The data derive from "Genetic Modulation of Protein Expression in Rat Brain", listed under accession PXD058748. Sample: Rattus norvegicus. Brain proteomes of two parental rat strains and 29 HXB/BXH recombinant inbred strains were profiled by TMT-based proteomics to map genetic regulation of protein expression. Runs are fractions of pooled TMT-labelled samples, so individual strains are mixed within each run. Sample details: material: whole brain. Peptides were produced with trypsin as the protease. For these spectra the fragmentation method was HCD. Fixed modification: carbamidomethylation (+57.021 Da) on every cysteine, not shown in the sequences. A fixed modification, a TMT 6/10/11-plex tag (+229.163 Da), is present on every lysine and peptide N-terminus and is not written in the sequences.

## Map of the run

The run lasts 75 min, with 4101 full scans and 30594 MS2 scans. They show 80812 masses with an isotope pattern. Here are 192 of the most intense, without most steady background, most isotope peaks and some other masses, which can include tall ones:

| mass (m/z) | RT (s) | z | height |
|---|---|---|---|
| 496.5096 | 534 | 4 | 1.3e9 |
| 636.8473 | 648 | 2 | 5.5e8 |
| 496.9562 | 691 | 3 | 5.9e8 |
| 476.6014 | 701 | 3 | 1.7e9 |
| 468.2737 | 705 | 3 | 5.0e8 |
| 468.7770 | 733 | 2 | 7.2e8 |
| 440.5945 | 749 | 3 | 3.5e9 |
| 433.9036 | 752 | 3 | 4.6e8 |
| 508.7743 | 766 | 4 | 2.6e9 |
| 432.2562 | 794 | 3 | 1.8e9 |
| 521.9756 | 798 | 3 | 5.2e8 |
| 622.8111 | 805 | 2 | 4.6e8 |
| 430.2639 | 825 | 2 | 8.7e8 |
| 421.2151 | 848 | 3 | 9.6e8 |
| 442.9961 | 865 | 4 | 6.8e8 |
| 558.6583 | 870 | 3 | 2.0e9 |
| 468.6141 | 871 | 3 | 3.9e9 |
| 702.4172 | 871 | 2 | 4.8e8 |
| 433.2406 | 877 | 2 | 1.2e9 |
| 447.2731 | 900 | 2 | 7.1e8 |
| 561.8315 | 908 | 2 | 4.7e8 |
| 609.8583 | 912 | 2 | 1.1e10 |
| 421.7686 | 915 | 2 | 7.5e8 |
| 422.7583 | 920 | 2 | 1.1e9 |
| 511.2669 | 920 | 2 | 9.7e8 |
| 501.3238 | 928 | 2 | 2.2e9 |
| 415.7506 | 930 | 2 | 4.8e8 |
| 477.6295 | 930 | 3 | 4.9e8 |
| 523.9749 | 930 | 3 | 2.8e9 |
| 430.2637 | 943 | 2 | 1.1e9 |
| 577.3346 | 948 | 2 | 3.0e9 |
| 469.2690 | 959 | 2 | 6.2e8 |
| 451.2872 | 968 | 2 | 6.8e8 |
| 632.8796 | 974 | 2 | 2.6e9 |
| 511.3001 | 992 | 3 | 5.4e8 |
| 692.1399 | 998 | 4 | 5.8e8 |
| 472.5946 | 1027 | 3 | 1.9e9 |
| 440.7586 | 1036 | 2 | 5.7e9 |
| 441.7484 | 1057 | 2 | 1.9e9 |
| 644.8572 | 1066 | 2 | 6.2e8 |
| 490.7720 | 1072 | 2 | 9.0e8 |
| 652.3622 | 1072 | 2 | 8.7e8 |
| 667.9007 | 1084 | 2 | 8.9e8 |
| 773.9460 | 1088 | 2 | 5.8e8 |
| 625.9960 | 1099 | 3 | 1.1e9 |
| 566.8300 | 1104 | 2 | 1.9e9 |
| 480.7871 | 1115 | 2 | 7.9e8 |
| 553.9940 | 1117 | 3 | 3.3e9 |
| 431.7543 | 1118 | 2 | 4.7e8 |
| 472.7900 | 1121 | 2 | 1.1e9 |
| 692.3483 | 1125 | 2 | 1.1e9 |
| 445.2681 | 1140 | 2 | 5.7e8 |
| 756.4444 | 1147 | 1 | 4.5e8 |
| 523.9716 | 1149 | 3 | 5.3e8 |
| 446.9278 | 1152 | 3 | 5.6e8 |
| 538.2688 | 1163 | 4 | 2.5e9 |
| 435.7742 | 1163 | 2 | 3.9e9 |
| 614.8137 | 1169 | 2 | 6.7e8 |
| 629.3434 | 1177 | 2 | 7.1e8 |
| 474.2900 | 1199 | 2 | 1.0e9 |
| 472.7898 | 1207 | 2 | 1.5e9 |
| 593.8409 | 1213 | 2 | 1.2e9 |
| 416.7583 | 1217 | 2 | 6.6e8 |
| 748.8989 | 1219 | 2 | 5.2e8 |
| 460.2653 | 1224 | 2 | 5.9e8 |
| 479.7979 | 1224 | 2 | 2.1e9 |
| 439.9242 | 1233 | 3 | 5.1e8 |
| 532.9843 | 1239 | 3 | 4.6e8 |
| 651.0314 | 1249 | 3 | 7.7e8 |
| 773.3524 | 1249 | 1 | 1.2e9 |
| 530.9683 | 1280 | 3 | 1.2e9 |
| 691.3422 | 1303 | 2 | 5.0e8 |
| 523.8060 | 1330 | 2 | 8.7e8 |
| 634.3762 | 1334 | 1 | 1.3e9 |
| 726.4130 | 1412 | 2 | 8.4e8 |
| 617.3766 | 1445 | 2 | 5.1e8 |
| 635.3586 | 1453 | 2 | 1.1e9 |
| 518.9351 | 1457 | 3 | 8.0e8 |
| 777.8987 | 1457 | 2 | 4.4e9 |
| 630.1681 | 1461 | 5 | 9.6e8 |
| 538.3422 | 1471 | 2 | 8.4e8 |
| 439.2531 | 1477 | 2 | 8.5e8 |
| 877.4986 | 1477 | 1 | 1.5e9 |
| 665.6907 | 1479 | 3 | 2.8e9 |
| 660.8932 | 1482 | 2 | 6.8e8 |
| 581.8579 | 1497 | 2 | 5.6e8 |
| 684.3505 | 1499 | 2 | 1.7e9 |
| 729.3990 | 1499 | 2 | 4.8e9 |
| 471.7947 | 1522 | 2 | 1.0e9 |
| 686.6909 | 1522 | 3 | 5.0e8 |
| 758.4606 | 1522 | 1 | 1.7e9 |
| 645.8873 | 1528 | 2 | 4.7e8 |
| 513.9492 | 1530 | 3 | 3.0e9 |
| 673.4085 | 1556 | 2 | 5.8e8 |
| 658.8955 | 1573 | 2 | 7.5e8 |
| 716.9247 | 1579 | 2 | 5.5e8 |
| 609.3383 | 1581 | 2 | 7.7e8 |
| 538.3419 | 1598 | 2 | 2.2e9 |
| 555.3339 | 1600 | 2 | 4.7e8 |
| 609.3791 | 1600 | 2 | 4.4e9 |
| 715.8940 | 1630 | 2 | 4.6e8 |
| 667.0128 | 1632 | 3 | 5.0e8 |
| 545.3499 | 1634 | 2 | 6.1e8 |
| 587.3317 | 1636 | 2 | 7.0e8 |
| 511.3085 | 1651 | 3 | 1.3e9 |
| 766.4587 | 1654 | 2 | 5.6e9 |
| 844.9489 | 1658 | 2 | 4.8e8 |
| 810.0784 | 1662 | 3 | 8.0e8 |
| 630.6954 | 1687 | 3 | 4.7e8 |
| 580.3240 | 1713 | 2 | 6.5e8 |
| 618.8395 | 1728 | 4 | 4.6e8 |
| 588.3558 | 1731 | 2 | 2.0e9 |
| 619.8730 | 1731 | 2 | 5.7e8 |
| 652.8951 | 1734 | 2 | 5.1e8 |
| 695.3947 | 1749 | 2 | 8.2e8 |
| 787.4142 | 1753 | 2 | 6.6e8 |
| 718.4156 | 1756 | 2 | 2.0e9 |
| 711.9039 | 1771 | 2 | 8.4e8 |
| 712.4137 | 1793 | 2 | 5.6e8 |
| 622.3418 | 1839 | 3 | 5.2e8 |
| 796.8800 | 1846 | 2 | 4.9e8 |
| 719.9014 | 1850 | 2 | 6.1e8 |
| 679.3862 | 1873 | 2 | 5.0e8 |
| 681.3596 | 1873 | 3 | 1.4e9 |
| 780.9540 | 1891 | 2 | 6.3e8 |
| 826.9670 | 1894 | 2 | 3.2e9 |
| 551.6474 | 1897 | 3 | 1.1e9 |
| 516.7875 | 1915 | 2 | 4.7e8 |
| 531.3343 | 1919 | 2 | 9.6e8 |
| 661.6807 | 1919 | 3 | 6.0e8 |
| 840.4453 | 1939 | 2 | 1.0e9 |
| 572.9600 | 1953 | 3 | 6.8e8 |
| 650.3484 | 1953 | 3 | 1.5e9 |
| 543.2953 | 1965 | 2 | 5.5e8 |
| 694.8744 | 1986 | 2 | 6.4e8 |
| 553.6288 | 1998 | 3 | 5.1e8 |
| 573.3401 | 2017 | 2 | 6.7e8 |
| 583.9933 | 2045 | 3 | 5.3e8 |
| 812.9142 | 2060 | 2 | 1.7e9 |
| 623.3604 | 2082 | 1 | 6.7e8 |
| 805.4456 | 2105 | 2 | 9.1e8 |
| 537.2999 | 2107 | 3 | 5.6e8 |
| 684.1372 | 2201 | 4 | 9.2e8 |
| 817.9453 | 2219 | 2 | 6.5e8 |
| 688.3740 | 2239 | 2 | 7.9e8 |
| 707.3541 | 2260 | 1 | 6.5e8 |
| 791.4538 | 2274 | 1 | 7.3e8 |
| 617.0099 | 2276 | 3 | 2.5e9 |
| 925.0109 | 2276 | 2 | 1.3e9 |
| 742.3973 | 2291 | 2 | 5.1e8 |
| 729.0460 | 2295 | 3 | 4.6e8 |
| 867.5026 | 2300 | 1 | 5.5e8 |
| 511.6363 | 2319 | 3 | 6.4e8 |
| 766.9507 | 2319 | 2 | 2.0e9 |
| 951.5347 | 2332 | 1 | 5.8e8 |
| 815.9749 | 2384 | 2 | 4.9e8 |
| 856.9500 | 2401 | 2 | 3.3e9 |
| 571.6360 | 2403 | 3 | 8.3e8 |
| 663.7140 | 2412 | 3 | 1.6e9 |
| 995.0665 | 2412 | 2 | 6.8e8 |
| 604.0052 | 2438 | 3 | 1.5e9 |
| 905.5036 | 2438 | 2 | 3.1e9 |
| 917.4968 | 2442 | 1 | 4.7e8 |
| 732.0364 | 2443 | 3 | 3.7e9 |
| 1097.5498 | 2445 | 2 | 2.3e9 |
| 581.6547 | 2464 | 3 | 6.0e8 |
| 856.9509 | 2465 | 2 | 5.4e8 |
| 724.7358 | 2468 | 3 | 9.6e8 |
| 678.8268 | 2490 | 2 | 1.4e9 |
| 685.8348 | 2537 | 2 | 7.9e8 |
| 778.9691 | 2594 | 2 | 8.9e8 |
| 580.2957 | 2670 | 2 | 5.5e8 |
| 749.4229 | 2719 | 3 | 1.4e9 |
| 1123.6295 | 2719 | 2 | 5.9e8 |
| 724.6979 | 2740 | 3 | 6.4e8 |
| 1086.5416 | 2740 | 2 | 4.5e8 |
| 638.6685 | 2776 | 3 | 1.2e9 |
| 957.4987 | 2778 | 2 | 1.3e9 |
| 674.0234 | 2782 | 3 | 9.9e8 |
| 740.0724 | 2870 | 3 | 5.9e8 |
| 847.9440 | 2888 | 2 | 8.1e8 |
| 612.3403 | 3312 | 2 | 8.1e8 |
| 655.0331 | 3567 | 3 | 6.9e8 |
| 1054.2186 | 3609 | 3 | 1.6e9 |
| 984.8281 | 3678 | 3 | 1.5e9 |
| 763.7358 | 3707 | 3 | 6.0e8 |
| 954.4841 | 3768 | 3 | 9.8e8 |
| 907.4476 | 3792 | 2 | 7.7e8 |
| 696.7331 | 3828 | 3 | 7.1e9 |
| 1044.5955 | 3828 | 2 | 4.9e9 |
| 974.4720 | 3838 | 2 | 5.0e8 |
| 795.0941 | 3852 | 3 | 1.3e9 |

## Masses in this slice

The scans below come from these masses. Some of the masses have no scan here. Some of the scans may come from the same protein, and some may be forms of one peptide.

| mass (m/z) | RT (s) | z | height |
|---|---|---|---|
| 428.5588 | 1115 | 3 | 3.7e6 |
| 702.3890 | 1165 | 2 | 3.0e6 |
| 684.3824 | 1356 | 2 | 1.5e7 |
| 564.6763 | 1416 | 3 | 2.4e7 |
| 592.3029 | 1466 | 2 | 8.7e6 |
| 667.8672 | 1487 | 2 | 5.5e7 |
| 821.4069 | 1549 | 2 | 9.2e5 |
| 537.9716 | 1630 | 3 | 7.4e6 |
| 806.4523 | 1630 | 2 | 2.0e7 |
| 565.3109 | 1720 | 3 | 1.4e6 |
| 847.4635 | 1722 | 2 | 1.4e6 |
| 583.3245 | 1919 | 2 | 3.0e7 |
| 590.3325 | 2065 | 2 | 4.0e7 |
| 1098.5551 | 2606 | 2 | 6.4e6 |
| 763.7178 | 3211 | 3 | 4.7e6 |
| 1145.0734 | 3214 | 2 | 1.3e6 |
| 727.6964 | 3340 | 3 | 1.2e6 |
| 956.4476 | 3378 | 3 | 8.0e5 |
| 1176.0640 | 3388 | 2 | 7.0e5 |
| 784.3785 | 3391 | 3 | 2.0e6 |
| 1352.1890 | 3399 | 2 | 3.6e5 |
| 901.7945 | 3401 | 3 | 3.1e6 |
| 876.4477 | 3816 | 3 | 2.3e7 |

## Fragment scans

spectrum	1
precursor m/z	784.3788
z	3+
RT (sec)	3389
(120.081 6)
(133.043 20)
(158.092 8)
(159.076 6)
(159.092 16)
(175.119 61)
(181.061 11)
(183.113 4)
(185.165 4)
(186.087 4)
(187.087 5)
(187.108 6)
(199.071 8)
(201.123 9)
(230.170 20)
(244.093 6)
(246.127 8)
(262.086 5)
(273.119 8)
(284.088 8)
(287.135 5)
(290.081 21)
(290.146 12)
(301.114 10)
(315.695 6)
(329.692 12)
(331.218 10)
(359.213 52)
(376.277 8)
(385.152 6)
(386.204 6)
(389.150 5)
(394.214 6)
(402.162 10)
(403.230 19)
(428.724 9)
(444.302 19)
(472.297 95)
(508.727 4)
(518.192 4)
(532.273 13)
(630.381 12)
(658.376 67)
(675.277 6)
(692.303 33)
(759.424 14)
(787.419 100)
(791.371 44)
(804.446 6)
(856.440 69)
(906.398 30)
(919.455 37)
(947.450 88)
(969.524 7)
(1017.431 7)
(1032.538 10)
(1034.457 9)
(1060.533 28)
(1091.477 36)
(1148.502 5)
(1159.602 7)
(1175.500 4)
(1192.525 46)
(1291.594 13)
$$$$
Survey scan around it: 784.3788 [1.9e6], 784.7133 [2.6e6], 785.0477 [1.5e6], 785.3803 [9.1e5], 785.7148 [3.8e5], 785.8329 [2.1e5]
Leading candidate: EIWECLVTGQDVCELDR - firm, 99%
From: ubiquitinyl hydrolase 1 (Usp24, A0A8I6A2B7)
Fragment matches: 175.119 (y1); 290.146 (y2); 403.230 (y3); 532.273 (y4); 692.303 (y5); 791.371 (y6); 906.398 (y7); 1034.457 (y8); 1091.477 (y9); 1192.525 (y10); 1291.594 (y11); 359.213 (b1); 472.297 (b2); 658.376 (b3); 787.419 (b4); 947.450 (b5); 1060.533 (b6); 1159.602 (b7); 158.092 (y1-17); 273.119 (y2-17); 386.204 (y3-17); 675.277 (y5-17); 1017.431 (y8-17); 508.727 (y8-18^2+); 1175.500 (y10-17); 331.218 (a1); 444.302 (a2); 630.381 (a3); 759.424 (a4); 919.455 (a5); 1032.538 (a6); 159.076 (TG internal); 183.113 (VT-18 internal); 186.087 (GQ internal); 201.123 (VT internal); 244.093 (QD internal); 262.086 (EC-28 internal); 287.135 (TGQ internal); 290.081 (EC internal); 301.114 (GQD internal); 389.150 (VCE internal); 402.162 (TGQD internal); 518.192 (CELD internal); 133.043 (imm(C(cam))); 159.092 (imm(W)); 230.170 (whole tag)

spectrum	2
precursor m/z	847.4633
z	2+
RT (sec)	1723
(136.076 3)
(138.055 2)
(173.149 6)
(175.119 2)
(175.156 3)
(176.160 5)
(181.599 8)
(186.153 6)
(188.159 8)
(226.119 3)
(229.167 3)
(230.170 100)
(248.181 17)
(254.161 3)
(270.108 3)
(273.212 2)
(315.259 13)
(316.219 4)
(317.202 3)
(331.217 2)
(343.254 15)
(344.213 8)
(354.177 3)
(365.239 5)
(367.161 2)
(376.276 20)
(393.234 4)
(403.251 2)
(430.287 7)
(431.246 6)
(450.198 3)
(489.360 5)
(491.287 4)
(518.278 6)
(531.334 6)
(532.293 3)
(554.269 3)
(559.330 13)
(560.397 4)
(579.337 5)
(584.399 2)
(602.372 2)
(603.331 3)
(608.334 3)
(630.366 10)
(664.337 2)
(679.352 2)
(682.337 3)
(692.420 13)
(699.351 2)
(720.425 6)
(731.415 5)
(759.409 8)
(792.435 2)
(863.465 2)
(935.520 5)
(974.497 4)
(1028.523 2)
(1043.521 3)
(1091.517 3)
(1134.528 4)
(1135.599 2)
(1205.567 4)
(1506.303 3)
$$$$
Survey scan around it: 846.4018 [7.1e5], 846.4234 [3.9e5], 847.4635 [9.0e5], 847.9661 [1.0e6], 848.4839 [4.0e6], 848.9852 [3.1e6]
Leading candidate: LSEAESQCALK - firm, 99%
From: Ecotropic viral integration site 5 (Evi5, A0A8I5ZM01)
Fragment matches: 376.276 (y1); 489.360 (y2); 560.397 (y3); 720.425 (y4); 935.520 (y6); 1135.599 (y8); 343.254 (b1); 430.287 (b2); 559.330 (b3); 630.366 (b4); 759.409 (b5); 974.497 (b7); 1134.528 (b8); 1205.567 (b9); 315.259 (a1); 531.334 (a3); 602.372 (a4); 731.415 (a5); 230.170 (whole tag)

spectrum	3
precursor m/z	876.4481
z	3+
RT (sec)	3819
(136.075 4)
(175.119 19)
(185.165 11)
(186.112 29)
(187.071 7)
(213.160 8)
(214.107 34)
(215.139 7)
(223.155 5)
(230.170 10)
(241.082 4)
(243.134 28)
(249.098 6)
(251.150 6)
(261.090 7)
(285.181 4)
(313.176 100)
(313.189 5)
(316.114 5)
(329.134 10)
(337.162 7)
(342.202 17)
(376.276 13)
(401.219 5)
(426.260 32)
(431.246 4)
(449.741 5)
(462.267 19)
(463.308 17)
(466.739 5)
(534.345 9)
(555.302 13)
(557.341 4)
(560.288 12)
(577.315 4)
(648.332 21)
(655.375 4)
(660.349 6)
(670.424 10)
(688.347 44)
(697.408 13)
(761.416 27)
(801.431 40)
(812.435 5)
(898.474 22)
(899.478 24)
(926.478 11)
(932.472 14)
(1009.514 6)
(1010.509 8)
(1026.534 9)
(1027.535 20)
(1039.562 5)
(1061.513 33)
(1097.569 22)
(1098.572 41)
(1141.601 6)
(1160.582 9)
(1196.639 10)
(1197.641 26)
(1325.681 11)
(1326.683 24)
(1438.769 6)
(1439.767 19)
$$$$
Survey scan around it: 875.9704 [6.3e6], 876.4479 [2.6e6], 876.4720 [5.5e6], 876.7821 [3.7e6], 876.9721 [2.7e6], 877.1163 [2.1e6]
Leading candidate: NSEQIMEVGEELINDYASK - firm, 99%
From: ER membrane protein complex subunit 2 (Emc2, B0BNG0)
Fragment matches: 376.276 (y1); 463.308 (y2); 534.345 (y3); 697.408 (y4); 812.435 (y5); 926.478 (y6); 1039.562 (y7); 431.246 (b2); 560.288 (b3); 688.347 (b4); 801.431 (b5); 932.472 (b6); 1061.513 (b7); 1160.582 (b8); 223.155 (y2-18^2+); 660.349 (a4); 316.114 (GEE internal); 136.075 (imm(Y)); 230.170 (whole tag)

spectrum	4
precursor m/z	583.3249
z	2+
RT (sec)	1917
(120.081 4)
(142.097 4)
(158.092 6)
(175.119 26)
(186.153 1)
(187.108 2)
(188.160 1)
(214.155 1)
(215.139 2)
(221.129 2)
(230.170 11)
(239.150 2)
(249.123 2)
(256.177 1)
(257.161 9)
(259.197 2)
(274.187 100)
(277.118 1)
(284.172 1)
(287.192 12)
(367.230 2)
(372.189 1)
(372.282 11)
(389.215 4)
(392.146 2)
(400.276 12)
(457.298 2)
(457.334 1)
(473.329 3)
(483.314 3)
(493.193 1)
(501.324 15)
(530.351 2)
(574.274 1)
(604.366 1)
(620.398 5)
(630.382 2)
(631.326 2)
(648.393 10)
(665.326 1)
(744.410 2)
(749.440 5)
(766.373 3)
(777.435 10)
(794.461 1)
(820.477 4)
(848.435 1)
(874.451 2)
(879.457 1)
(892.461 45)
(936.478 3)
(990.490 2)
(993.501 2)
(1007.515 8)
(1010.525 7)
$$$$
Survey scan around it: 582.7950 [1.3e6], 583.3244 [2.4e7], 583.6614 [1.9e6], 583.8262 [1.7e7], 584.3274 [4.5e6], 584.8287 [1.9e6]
Leading candidate: GITFEDVR - firm, 99%
From: Medium-chain specific acyl-CoA dehydrogenase, mitochondrial (Acadm, P08503)
Fragment matches: 175.119 (y1); 274.187 (y2); 389.215 (y3); 665.326 (y5); 766.373 (y6); 879.457 (y7); 287.192 (b1); 400.276 (b2); 501.324 (b3); 648.393 (b4); 777.435 (b5); 892.461 (b6); 158.092 (y1-17); 256.177 (y2-18); 257.161 (y2-17); 372.189 (y3-17); 483.314 (b3-18); 630.382 (b4-18); 874.451 (b6-18); 259.197 (a1); 372.282 (a2); 473.329 (a3); 620.398 (a4); 749.440 (a5); 215.139 (IT internal); 221.129 (TF-28 internal); 249.123 (TF internal); 277.118 (FE internal); 392.146 (FED internal); 493.193 (TFED internal); 120.081 (imm(F)); 230.170 (whole tag)

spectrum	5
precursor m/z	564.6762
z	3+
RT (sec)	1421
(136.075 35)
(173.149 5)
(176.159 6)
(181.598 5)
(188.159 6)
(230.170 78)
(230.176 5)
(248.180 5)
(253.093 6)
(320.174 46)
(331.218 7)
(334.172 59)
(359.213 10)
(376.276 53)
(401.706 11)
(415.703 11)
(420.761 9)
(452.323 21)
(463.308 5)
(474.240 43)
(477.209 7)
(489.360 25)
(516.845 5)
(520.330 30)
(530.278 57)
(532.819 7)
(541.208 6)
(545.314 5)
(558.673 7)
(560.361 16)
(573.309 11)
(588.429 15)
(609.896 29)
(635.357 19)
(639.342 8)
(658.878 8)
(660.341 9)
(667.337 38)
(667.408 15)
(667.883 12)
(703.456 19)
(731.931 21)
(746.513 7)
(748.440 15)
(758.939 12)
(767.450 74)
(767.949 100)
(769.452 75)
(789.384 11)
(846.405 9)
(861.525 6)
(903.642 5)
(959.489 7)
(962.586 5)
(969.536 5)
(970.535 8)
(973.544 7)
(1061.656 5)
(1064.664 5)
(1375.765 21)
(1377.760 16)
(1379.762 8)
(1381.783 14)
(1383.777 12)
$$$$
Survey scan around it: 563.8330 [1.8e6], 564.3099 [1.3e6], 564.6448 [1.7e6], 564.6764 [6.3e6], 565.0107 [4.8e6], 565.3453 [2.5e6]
Leading candidate: EDVSEGLKK - firm, 99%
From: DIS3-like exonuclease 2 (Dis3l2, A0A0G2K6W6)
Fragment matches: 376.276 (y1); 903.642 (y4); 452.323 (y4^2+); 516.845 (y5^2+); 560.361 (y6^2+); 609.896 (y7^2+); 667.408 (y8^2+); 359.213 (b1); 474.240 (b2); 573.309 (b3); 660.341 (b4); 789.384 (b5); 846.405 (b6); 959.489 (b7); 658.878 (b8^2+); 331.218 (a1); 545.314 (a3); 558.673 (precursor-18^3+); 230.170 (whole tag)

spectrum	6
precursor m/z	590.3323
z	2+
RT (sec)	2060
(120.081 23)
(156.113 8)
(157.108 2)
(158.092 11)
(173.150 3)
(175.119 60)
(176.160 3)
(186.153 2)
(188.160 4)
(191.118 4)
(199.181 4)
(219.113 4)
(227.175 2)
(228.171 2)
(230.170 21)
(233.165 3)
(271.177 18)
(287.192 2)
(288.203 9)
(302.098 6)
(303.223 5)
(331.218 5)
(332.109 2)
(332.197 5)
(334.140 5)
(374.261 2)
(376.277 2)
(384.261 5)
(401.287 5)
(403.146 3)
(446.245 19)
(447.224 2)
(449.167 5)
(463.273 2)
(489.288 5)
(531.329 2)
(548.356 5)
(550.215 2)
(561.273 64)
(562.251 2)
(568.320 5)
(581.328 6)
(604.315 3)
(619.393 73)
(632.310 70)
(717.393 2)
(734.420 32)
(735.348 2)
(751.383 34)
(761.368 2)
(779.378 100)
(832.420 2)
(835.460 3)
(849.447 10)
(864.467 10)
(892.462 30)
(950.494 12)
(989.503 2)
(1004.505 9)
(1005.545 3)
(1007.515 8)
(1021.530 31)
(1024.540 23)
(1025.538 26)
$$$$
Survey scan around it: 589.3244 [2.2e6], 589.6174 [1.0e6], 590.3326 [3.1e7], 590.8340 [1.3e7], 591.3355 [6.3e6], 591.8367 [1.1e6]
Leading candidate: TDDAFILR - firm, 99%
From: Clavesin-1 (Clvs1, A6JFQ6) (or a close relative)
Fragment matches: 175.119 (y1); 288.203 (y2); 401.287 (y3); 548.356 (y4); 619.393 (y5); 734.420 (y6); 849.447 (y7); 331.218 (b1); 446.245 (b2); 561.273 (b3); 632.310 (b4); 779.378 (b5); 892.462 (b6); 1005.545 (b7); 157.108 (y1-18); 158.092 (y1-17); 271.177 (y2-17); 384.261 (y3-17); 531.329 (y4-17); 717.393 (y6-17); 832.420 (y7-17); 761.368 (b5-18); 303.223 (a1); 604.315 (a4); 751.383 (a5); 864.467 (a6); 581.328 (precursor-18^2+); 191.118 (AF-28 internal); 199.181 (IL-28 internal); 219.113 (AF internal); 227.175 (IL internal); 302.098 (DDA internal); 332.197 (AFI internal); 334.140 (DAF internal); 447.224 (DAFI internal); 449.167 (DDAF internal); 120.081 (imm(F)); 230.170 (whole tag)

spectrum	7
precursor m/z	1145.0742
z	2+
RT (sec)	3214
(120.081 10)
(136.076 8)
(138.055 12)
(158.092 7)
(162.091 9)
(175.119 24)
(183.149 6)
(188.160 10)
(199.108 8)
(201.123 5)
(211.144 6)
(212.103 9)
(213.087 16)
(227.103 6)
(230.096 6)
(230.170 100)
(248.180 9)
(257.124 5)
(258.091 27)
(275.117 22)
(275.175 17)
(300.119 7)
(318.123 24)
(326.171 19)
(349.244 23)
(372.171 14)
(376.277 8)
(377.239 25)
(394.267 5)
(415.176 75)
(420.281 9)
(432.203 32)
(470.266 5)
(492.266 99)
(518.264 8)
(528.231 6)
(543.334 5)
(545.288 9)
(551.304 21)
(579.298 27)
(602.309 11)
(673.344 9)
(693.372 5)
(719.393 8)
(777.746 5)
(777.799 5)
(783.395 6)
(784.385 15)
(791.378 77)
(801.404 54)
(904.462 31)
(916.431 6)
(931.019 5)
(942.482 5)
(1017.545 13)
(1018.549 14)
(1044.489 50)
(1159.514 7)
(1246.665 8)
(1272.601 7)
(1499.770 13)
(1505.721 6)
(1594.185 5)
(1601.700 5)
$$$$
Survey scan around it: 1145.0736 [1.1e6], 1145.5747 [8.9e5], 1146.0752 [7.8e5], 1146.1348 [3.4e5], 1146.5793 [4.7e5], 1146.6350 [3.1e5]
Leading candidate: FDSPDLLLDAGDQAGLPCR - firm, 99%
From: F-box/WD repeat-containing protein 5 (Fbxw5, Q4KLI9)
Fragment matches: 175.119 (y1); 432.203 (y3); 545.288 (y4); 602.309 (y5); 673.344 (y6); 801.404 (y7); 916.431 (y8); 1044.489 (y10); 1159.514 (y11); 1272.601 (y12); 377.239 (b1); 492.266 (b2); 579.298 (b3); 791.378 (b5); 904.462 (b6); 1017.545 (b7); 158.092 (y1-17); 318.123 (y2-17); 415.176 (y3-17); 784.385 (y7-17); 349.244 (a1); 551.304 (a3); 183.149 (LP-28 internal); 211.144 (LP internal); 213.087 (PD internal); 230.096 (PC-28 internal); 257.124 (QAG internal); 258.091 (PC internal); 300.119 (DSP internal); 326.171 (PDL internal); 120.081 (imm(F)); 230.170 (whole tag); 1018.549 (b7 M+1)

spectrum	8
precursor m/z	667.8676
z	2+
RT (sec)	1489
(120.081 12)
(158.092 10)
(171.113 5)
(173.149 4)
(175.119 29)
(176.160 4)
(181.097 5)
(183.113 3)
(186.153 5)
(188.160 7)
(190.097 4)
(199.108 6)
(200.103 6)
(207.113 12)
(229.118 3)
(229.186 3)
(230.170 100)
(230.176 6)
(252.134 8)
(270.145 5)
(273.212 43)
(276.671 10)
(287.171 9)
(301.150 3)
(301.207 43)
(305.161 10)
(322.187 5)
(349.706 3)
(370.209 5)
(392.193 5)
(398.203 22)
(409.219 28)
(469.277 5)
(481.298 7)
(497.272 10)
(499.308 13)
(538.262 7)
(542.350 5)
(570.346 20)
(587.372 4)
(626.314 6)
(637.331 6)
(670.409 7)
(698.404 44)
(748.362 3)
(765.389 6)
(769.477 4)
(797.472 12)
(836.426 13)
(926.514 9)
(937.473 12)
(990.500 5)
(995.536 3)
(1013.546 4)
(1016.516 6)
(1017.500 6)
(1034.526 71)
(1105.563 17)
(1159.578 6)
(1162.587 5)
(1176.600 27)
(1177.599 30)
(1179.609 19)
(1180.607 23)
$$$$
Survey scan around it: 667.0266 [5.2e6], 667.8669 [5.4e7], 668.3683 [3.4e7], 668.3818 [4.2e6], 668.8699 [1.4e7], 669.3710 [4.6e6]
Leading candidate: APTAQVESFR - firm, 99%
From: Tenascin (Tnc, B2LYI9)
Fragment matches: 175.119 (y1); 322.187 (y2); 409.219 (y3); 538.262 (y4); 637.331 (y5); 765.389 (y6); 836.426 (y7); 937.473 (y8); 1034.526 (y9); 301.207 (b1); 499.308 (b3); 570.346 (b4); 698.404 (b5); 797.472 (b6); 926.514 (b7); 1013.546 (b8); 158.092 (y1-17); 305.161 (y2-17); 392.193 (y3-17); 748.362 (y6-17); 1016.516 (y9-18); 1017.500 (y9-17); 481.298 (b3-18); 995.536 (b8-18); 273.212 (a1); 542.350 (a4); 670.409 (a5); 769.477 (a6); 171.113 (PT-28 internal); 181.097 (PT-18 internal); 199.108 (PT internal); 200.103 (AQ internal); 229.118 (VE internal); 252.134 (PTA-18 internal); 270.145 (PTA internal); 301.150 (TAQ internal); 398.203 (PTAQ internal); 497.272 (PTAQV internal); 626.314 (PTAQVE internal); 120.081 (imm(F)); 230.170 (whole tag)

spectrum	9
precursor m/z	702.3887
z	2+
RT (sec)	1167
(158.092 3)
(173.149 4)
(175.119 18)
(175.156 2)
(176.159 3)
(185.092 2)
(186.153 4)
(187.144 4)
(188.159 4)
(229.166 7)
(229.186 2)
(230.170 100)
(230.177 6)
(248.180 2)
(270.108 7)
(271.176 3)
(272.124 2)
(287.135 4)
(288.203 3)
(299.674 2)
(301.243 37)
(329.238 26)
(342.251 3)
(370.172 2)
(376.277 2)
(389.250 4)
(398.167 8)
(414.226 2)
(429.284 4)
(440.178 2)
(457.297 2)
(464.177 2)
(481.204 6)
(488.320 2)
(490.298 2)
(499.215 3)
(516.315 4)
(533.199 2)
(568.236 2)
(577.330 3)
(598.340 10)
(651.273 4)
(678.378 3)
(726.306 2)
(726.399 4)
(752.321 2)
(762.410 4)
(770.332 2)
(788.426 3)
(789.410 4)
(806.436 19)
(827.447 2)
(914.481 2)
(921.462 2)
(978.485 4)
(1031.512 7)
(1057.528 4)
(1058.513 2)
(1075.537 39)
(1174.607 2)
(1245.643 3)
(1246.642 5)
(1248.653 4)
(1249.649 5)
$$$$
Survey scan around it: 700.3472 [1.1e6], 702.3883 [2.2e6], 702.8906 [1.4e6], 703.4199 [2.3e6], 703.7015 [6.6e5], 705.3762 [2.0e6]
Leading candidate: VPGDQTSTTIR - firm, 99%
From: Tenascin (Tnc, B2LYI9)
Fragment matches: 175.119 (y1); 288.203 (y2); 389.250 (y3); 490.298 (y4); 577.330 (y5); 678.378 (y6); 806.436 (y7); 921.462 (y8); 978.485 (y9); 1075.537 (y10); 329.238 (b1); 598.340 (b4); 726.399 (b5); 827.447 (b6); 914.481 (b7); 158.092 (y1-17); 271.176 (y2-17); 788.426 (y7-18); 789.410 (y7-17); 1057.528 (y10-18); 1058.513 (y10-17); 301.243 (a1); 270.108 (PGD internal); 398.167 (PGDQ internal); 499.215 (PGDQT internal); 230.170 (whole tag)

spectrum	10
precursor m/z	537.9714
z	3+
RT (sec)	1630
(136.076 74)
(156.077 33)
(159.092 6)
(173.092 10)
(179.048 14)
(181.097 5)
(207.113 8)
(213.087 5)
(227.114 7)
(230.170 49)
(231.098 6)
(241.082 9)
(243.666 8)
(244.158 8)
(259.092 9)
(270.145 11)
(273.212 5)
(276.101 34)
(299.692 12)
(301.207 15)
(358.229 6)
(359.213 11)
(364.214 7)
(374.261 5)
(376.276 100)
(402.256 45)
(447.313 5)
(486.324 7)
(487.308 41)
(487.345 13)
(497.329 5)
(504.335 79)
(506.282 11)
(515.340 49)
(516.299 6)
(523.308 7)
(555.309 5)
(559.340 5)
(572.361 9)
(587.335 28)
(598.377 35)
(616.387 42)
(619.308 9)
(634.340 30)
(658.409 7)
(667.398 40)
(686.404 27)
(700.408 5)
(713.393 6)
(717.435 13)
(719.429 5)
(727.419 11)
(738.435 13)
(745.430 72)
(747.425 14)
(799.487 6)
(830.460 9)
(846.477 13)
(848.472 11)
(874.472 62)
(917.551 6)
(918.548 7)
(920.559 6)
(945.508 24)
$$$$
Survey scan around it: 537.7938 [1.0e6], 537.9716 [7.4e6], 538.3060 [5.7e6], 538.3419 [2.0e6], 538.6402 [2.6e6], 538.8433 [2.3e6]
Leading candidate: ATITEEAYQK - firm, 99%
From: 3',5'-cyclic-AMP phosphodiesterase 4D (Pde4d, P14270)
Fragment matches: 376.276 (y1); 504.335 (y2); 667.398 (y3); 738.435 (y4); 301.207 (b1); 402.256 (b2); 515.340 (b3); 616.387 (b4); 745.430 (b5); 874.472 (b6); 945.508 (b7); 486.324 (y2-18); 487.308 (y2-17); 244.158 (y2-17^2+); 497.329 (b3-18); 598.377 (b4-18); 727.419 (b5-18); 273.212 (a1); 374.261 (a2); 487.345 (a3); 717.435 (a5); 846.477 (a6); 213.087 (TE-18 internal); 231.098 (TE internal); 241.082 (EE-18 internal); 259.092 (EE internal); 136.076 (imm(Y)); 230.170 (whole tag)

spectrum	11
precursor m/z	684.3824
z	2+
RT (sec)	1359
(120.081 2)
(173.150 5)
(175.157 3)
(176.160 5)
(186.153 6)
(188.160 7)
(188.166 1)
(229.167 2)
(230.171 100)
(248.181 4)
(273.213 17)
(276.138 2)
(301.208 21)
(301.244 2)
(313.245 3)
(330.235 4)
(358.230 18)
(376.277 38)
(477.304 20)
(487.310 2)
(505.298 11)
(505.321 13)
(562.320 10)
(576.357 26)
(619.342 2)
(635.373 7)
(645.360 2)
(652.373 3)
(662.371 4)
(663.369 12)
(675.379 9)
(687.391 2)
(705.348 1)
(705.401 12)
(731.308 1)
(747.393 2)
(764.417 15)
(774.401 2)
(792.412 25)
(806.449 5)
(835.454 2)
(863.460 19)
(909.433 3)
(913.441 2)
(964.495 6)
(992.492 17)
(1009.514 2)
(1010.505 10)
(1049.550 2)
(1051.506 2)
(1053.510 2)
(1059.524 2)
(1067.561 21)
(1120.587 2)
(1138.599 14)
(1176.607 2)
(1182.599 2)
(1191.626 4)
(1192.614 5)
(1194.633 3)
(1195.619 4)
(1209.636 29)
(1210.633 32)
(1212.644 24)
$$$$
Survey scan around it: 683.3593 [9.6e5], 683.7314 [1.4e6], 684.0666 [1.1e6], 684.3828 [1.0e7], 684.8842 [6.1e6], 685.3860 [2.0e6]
Leading candidate: AGFGTEAEK - firm, 99%
From: Serine/threonine-protein kinase TAO2 (Taok2, Q9JLS3)
Fragment matches: 376.277 (y1); 505.321 (y2); 576.357 (y3); 705.401 (y4); 806.449 (y5); 1067.561 (y8); 301.208 (b1); 358.230 (b2); 505.298 (b3); 562.320 (b4); 663.369 (b5); 792.412 (b6); 992.492 (b8); 487.310 (y2-18); 687.391 (y4-18); 1049.550 (y8-18); 645.360 (b5-18); 774.401 (b6-18); 273.213 (a1); 330.235 (a2); 477.304 (a3); 635.373 (a5); 764.417 (a6); 964.495 (a8); 675.379 (precursor-18^2+); 120.081 (imm(F)); 230.171 (whole tag)

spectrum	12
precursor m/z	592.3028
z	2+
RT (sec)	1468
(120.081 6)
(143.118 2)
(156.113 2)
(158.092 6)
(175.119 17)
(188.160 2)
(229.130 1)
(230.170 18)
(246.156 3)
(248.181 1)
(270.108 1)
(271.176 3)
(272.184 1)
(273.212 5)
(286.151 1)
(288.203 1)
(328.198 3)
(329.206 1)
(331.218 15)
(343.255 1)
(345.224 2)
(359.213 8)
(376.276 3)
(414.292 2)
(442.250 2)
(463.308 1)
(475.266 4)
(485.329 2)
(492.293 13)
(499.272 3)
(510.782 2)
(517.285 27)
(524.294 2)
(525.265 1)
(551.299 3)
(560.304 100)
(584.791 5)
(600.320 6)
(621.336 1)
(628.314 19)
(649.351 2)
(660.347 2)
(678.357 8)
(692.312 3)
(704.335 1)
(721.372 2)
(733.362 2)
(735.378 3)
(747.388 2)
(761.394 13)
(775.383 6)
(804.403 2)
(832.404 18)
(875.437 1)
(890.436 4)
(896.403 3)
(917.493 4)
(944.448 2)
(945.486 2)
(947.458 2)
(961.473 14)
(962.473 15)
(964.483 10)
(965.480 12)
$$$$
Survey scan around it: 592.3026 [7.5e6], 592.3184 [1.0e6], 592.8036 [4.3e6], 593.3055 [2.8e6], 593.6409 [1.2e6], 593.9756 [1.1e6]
Leading candidate: EM[+15.9949]GEFGLR - firm, 99%
From: Retinal dehydrogenase 2 (Aldh1a2, Q63639)
Fragment matches: 175.119 (y1); 288.203 (y2); 345.224 (y3); 492.293 (y4); 621.336 (y5); 678.357 (y6); 359.213 (b1); 692.312 (b4); 896.403 (b6); 158.092 (y1-17); 271.176 (y2-17); 328.198 (y3-17); 475.266 (y4-17); 660.347 (y6-18); 761.394 (y7-64); 442.250 (b2-64); 499.272 (b3-64); 628.314 (b4-64); 775.383 (b5-64); 832.404 (b6-64); 945.486 (b7-64); 331.218 (a1); 560.304 (precursor-64^2+); 120.081 (imm(F)); 230.170 (whole tag)

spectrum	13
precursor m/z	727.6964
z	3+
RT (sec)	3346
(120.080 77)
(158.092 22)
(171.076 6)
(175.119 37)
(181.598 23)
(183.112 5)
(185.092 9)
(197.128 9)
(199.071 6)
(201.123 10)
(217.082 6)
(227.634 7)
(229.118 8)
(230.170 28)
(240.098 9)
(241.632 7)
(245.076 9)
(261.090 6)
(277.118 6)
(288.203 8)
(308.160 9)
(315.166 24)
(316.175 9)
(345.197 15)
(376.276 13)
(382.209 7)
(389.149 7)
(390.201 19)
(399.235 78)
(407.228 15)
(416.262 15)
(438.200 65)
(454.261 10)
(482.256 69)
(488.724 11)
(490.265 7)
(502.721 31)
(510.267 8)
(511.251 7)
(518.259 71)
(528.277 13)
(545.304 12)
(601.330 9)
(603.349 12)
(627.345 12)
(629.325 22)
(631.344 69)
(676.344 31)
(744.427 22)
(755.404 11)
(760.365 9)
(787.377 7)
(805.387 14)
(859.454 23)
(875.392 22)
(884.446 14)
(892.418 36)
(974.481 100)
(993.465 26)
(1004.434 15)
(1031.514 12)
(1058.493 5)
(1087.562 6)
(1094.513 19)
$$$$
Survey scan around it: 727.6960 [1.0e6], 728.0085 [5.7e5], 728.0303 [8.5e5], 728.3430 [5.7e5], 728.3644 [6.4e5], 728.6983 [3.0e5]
Leading candidate: CQLLDDLTTSEMEQLR - firm, 99%
From: ubiquitinyl hydrolase 1 (Usp24, A0A8I6A2B7)
Fragment matches: 175.119 (y1); 288.203 (y2); 416.262 (y3); 545.304 (y4); 676.344 (y5); 805.387 (y6); 892.418 (y7); 993.465 (y8); 1094.513 (y9); 390.201 (b1); 518.259 (b2); 631.344 (b3); 744.427 (b4); 859.454 (b5); 974.481 (b6); 1087.562 (b7); 158.092 (y1-17); 399.235 (y3-17); 528.277 (y4-17); 787.377 (y6-18); 875.392 (y7-17); 438.200 (y7-17^2+); 488.724 (y8-17^2+); 490.265 (a2); 603.349 (a3); 199.071 (SE-18 internal); 201.123 (LD-28 internal); 217.082 (SE internal); 229.118 (LD internal); 261.090 (EM internal); 389.149 (MEQ internal); 230.170 (whole tag)

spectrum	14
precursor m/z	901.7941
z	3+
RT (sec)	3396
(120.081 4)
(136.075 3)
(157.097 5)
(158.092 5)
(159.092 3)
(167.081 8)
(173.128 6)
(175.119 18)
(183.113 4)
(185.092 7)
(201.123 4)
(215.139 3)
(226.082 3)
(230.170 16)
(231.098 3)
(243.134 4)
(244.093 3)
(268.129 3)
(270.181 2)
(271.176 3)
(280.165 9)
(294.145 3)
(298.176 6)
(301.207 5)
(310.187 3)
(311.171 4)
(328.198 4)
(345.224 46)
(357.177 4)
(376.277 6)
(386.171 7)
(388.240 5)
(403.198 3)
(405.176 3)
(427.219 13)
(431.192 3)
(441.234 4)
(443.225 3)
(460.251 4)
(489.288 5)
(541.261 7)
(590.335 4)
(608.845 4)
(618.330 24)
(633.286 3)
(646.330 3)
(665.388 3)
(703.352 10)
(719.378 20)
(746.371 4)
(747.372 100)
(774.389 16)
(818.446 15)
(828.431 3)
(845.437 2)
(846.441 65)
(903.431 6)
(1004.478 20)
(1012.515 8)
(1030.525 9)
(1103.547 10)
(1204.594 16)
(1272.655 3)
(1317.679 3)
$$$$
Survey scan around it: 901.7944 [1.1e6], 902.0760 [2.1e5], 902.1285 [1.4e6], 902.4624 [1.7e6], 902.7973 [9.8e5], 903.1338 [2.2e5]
Leading candidate: ASTEEVPSLENLTVTEAGWDGLR - firm, 99%
From: Tenascin (Tnc, B2LYI9)
Fragment matches: 175.119 (y1); 345.224 (y3); 460.251 (y4); 646.330 (y5); 703.352 (y6); 774.389 (y7); 903.431 (y8); 1004.478 (y9); 1103.547 (y10); 1204.594 (y11); 1317.679 (y12); 301.207 (b1); 388.240 (b2); 489.288 (b3); 618.330 (b4); 747.372 (b5); 846.441 (b6); 1030.525 (b8); 1272.655 (b10); 158.092 (y1-17); 271.176 (y2-17); 328.198 (y3-17); 443.225 (y4-17); 828.431 (b6-18); 1012.515 (b8-18); 590.335 (a4); 719.378 (a5); 818.446 (a6); 157.097 (PS-28 internal); 167.081 (PS-18 internal); 173.128 (SL-28 internal); 183.113 (SL-18 internal); 185.092 (PS internal); 201.123 (SL internal); 215.139 (LT internal); 226.082 (EN-18 internal); 231.098 (TE internal); 243.134 (LE internal); 244.093 (EN internal); 280.165 (PSL-18 internal); 298.176 (PSL internal); 357.177 (LEN internal); 427.219 (PSLE internal); 541.261 (PSLEN internal); 159.092 (imm(W)); 230.170 (whole tag)

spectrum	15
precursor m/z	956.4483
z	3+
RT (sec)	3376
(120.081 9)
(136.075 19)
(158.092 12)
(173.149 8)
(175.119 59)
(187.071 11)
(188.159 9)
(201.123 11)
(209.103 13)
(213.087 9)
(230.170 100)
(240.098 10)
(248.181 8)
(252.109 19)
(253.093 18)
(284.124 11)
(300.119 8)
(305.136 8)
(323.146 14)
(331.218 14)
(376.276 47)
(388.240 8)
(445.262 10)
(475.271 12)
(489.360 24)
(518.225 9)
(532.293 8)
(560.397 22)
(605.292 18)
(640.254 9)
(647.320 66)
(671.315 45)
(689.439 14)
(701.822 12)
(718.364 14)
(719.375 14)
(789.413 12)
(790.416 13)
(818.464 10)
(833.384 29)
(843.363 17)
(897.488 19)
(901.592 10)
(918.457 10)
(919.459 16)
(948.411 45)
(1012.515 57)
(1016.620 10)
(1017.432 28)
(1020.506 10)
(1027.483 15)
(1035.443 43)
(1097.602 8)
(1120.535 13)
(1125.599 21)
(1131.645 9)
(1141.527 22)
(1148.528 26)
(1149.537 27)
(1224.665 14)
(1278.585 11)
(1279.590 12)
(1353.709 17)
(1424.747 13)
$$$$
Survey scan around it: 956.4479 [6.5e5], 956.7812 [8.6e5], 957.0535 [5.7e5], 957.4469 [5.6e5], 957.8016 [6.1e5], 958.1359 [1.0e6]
Leading candidate: TGSGDADDSLLEQAHNAIGDYFADR - firm, 99%
From: WD repeat-containing protein 35 (Wdr35, A6N6J5)
Fragment matches: 175.119 (y1); 671.315 (y5); 843.363 (y7); 1027.483 (y9); 1141.527 (y10); 1278.585 (y11); 331.218 (b1); 388.240 (b2); 475.271 (b3); 532.293 (b4); 647.320 (b5); 718.364 (b6); 833.384 (b7); 948.411 (b8); 1035.443 (b9); 1148.528 (b10); 158.092 (y1-17); 1017.432 (b9-18); 1120.535 (a10); 187.071 (DA internal); 201.123 (SL internal); 209.103 (AH internal); 252.109 (HN internal); 323.146 (AHN internal); 120.081 (imm(F)); 136.075 (imm(Y)); 230.170 (whole tag); 1149.537 (b10 M+1); 1279.590 (y11 M+1)

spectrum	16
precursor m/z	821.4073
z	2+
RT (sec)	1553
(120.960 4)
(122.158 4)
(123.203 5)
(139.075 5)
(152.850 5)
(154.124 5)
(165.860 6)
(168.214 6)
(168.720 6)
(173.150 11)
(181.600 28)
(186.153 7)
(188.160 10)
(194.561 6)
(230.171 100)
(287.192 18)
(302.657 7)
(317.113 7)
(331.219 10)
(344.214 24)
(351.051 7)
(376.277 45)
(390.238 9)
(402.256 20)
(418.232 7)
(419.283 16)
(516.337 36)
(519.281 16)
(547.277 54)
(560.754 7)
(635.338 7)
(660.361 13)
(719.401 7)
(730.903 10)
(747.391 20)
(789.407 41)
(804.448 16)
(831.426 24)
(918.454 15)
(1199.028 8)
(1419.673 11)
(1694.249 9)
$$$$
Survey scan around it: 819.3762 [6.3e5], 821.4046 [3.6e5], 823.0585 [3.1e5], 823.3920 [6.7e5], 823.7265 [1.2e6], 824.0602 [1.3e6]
Leading candidate: GMEISPM[+15.9949]CDK - firm, 99%
From: 3',5'-cyclic-AMP phosphodiesterase 4D (Pde4d, P14270) (or a close relative)
Fragment matches: 376.277 (y1); 287.192 (b1); 418.232 (b2); 547.277 (b3); 660.361 (b4); 747.391 (b5); 831.426 (y5-64); 918.454 (y6-64); 390.238 (a2); 519.281 (a3); 719.401 (a5); 789.407 (precursor-64^2+); 230.171 (whole tag)

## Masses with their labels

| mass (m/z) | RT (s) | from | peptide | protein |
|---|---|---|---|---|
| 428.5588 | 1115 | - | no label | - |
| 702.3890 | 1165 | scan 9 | VPGDQTSTTIR | Tnc |
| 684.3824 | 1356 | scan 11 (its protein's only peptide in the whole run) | AGFGTEAEK | Taok2 (rests on one peptide) |
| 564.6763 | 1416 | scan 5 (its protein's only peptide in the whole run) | EDVSEGLKK | Dis3l2 (rests on one peptide) |
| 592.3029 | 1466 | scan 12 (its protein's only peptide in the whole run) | EM[+15.9949]GEFGLR | Aldh1a2 (rests on one peptide) |
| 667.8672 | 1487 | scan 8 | APTAQVESFR | Tnc |
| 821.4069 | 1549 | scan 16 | GMEISPM[+15.9949]CDK | Pde4d (or a close relative) |
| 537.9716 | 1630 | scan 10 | ATITEEAYQK | Pde4d |
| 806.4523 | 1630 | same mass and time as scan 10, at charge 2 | ATITEEAYQK | Pde4d |
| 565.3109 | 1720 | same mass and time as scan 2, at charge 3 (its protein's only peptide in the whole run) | LSEAESQCALK | Evi5 (rests on one peptide) |
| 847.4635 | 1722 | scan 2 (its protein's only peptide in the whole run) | LSEAESQCALK | Evi5 (rests on one peptide) |
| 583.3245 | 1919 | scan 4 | GITFEDVR | Acadm |
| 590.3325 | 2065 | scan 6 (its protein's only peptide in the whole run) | TDDAFILR | Clvs1 (or a close relative) (rests on one peptide) |
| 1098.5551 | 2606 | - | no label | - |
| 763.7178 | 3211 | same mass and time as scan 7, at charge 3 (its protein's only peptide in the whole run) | FDSPDLLLDAGDQAGLPCR | Fbxw5 (rests on one peptide) |
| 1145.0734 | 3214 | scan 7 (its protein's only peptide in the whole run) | FDSPDLLLDAGDQAGLPCR | Fbxw5 (rests on one peptide) |
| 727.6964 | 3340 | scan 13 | CQLLDDLTTSEMEQLR | Usp24 |
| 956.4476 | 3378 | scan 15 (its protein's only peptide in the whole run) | TGSGDADDSLLEQAHNAIGDYFADR | Wdr35 (rests on one peptide) |
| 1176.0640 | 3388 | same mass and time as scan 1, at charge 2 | EIWECLVTGQDVCELDR | Usp24 |
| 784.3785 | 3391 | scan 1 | EIWECLVTGQDVCELDR | Usp24 |
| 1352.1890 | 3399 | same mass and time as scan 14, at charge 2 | ASTEEVPSLENLTVTEAGWDGLR | Tnc |
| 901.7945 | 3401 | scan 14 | ASTEEVPSLENLTVTEAGWDGLR | Tnc |
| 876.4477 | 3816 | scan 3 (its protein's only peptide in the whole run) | NSEQIMEVGEELINDYASK | Emc2 (rests on one peptide) |

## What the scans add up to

- Scans 1 and 13: 2 peptides of ubiquitinyl hydrolase 1 (Usp24, A0A8I6A2B7). These scans cover residues 750-766 and 1533-1548 of its 2637 residues.
- Scans 8, 9 and 14: 3 peptides of Tenascin (Tnc, B2LYI9). These scans cover residues 670-680, 1069-1091 and 1550-1559 of its 2019 residues.
- Scans 10 and 16: 2 peptides of 3',5'-cyclic-AMP phosphodiesterase 4D (Pde4d, P14270). These scans cover residues 261-270 and 648-657 of its 803 residues. 1 of the peptides could also come from a close relative.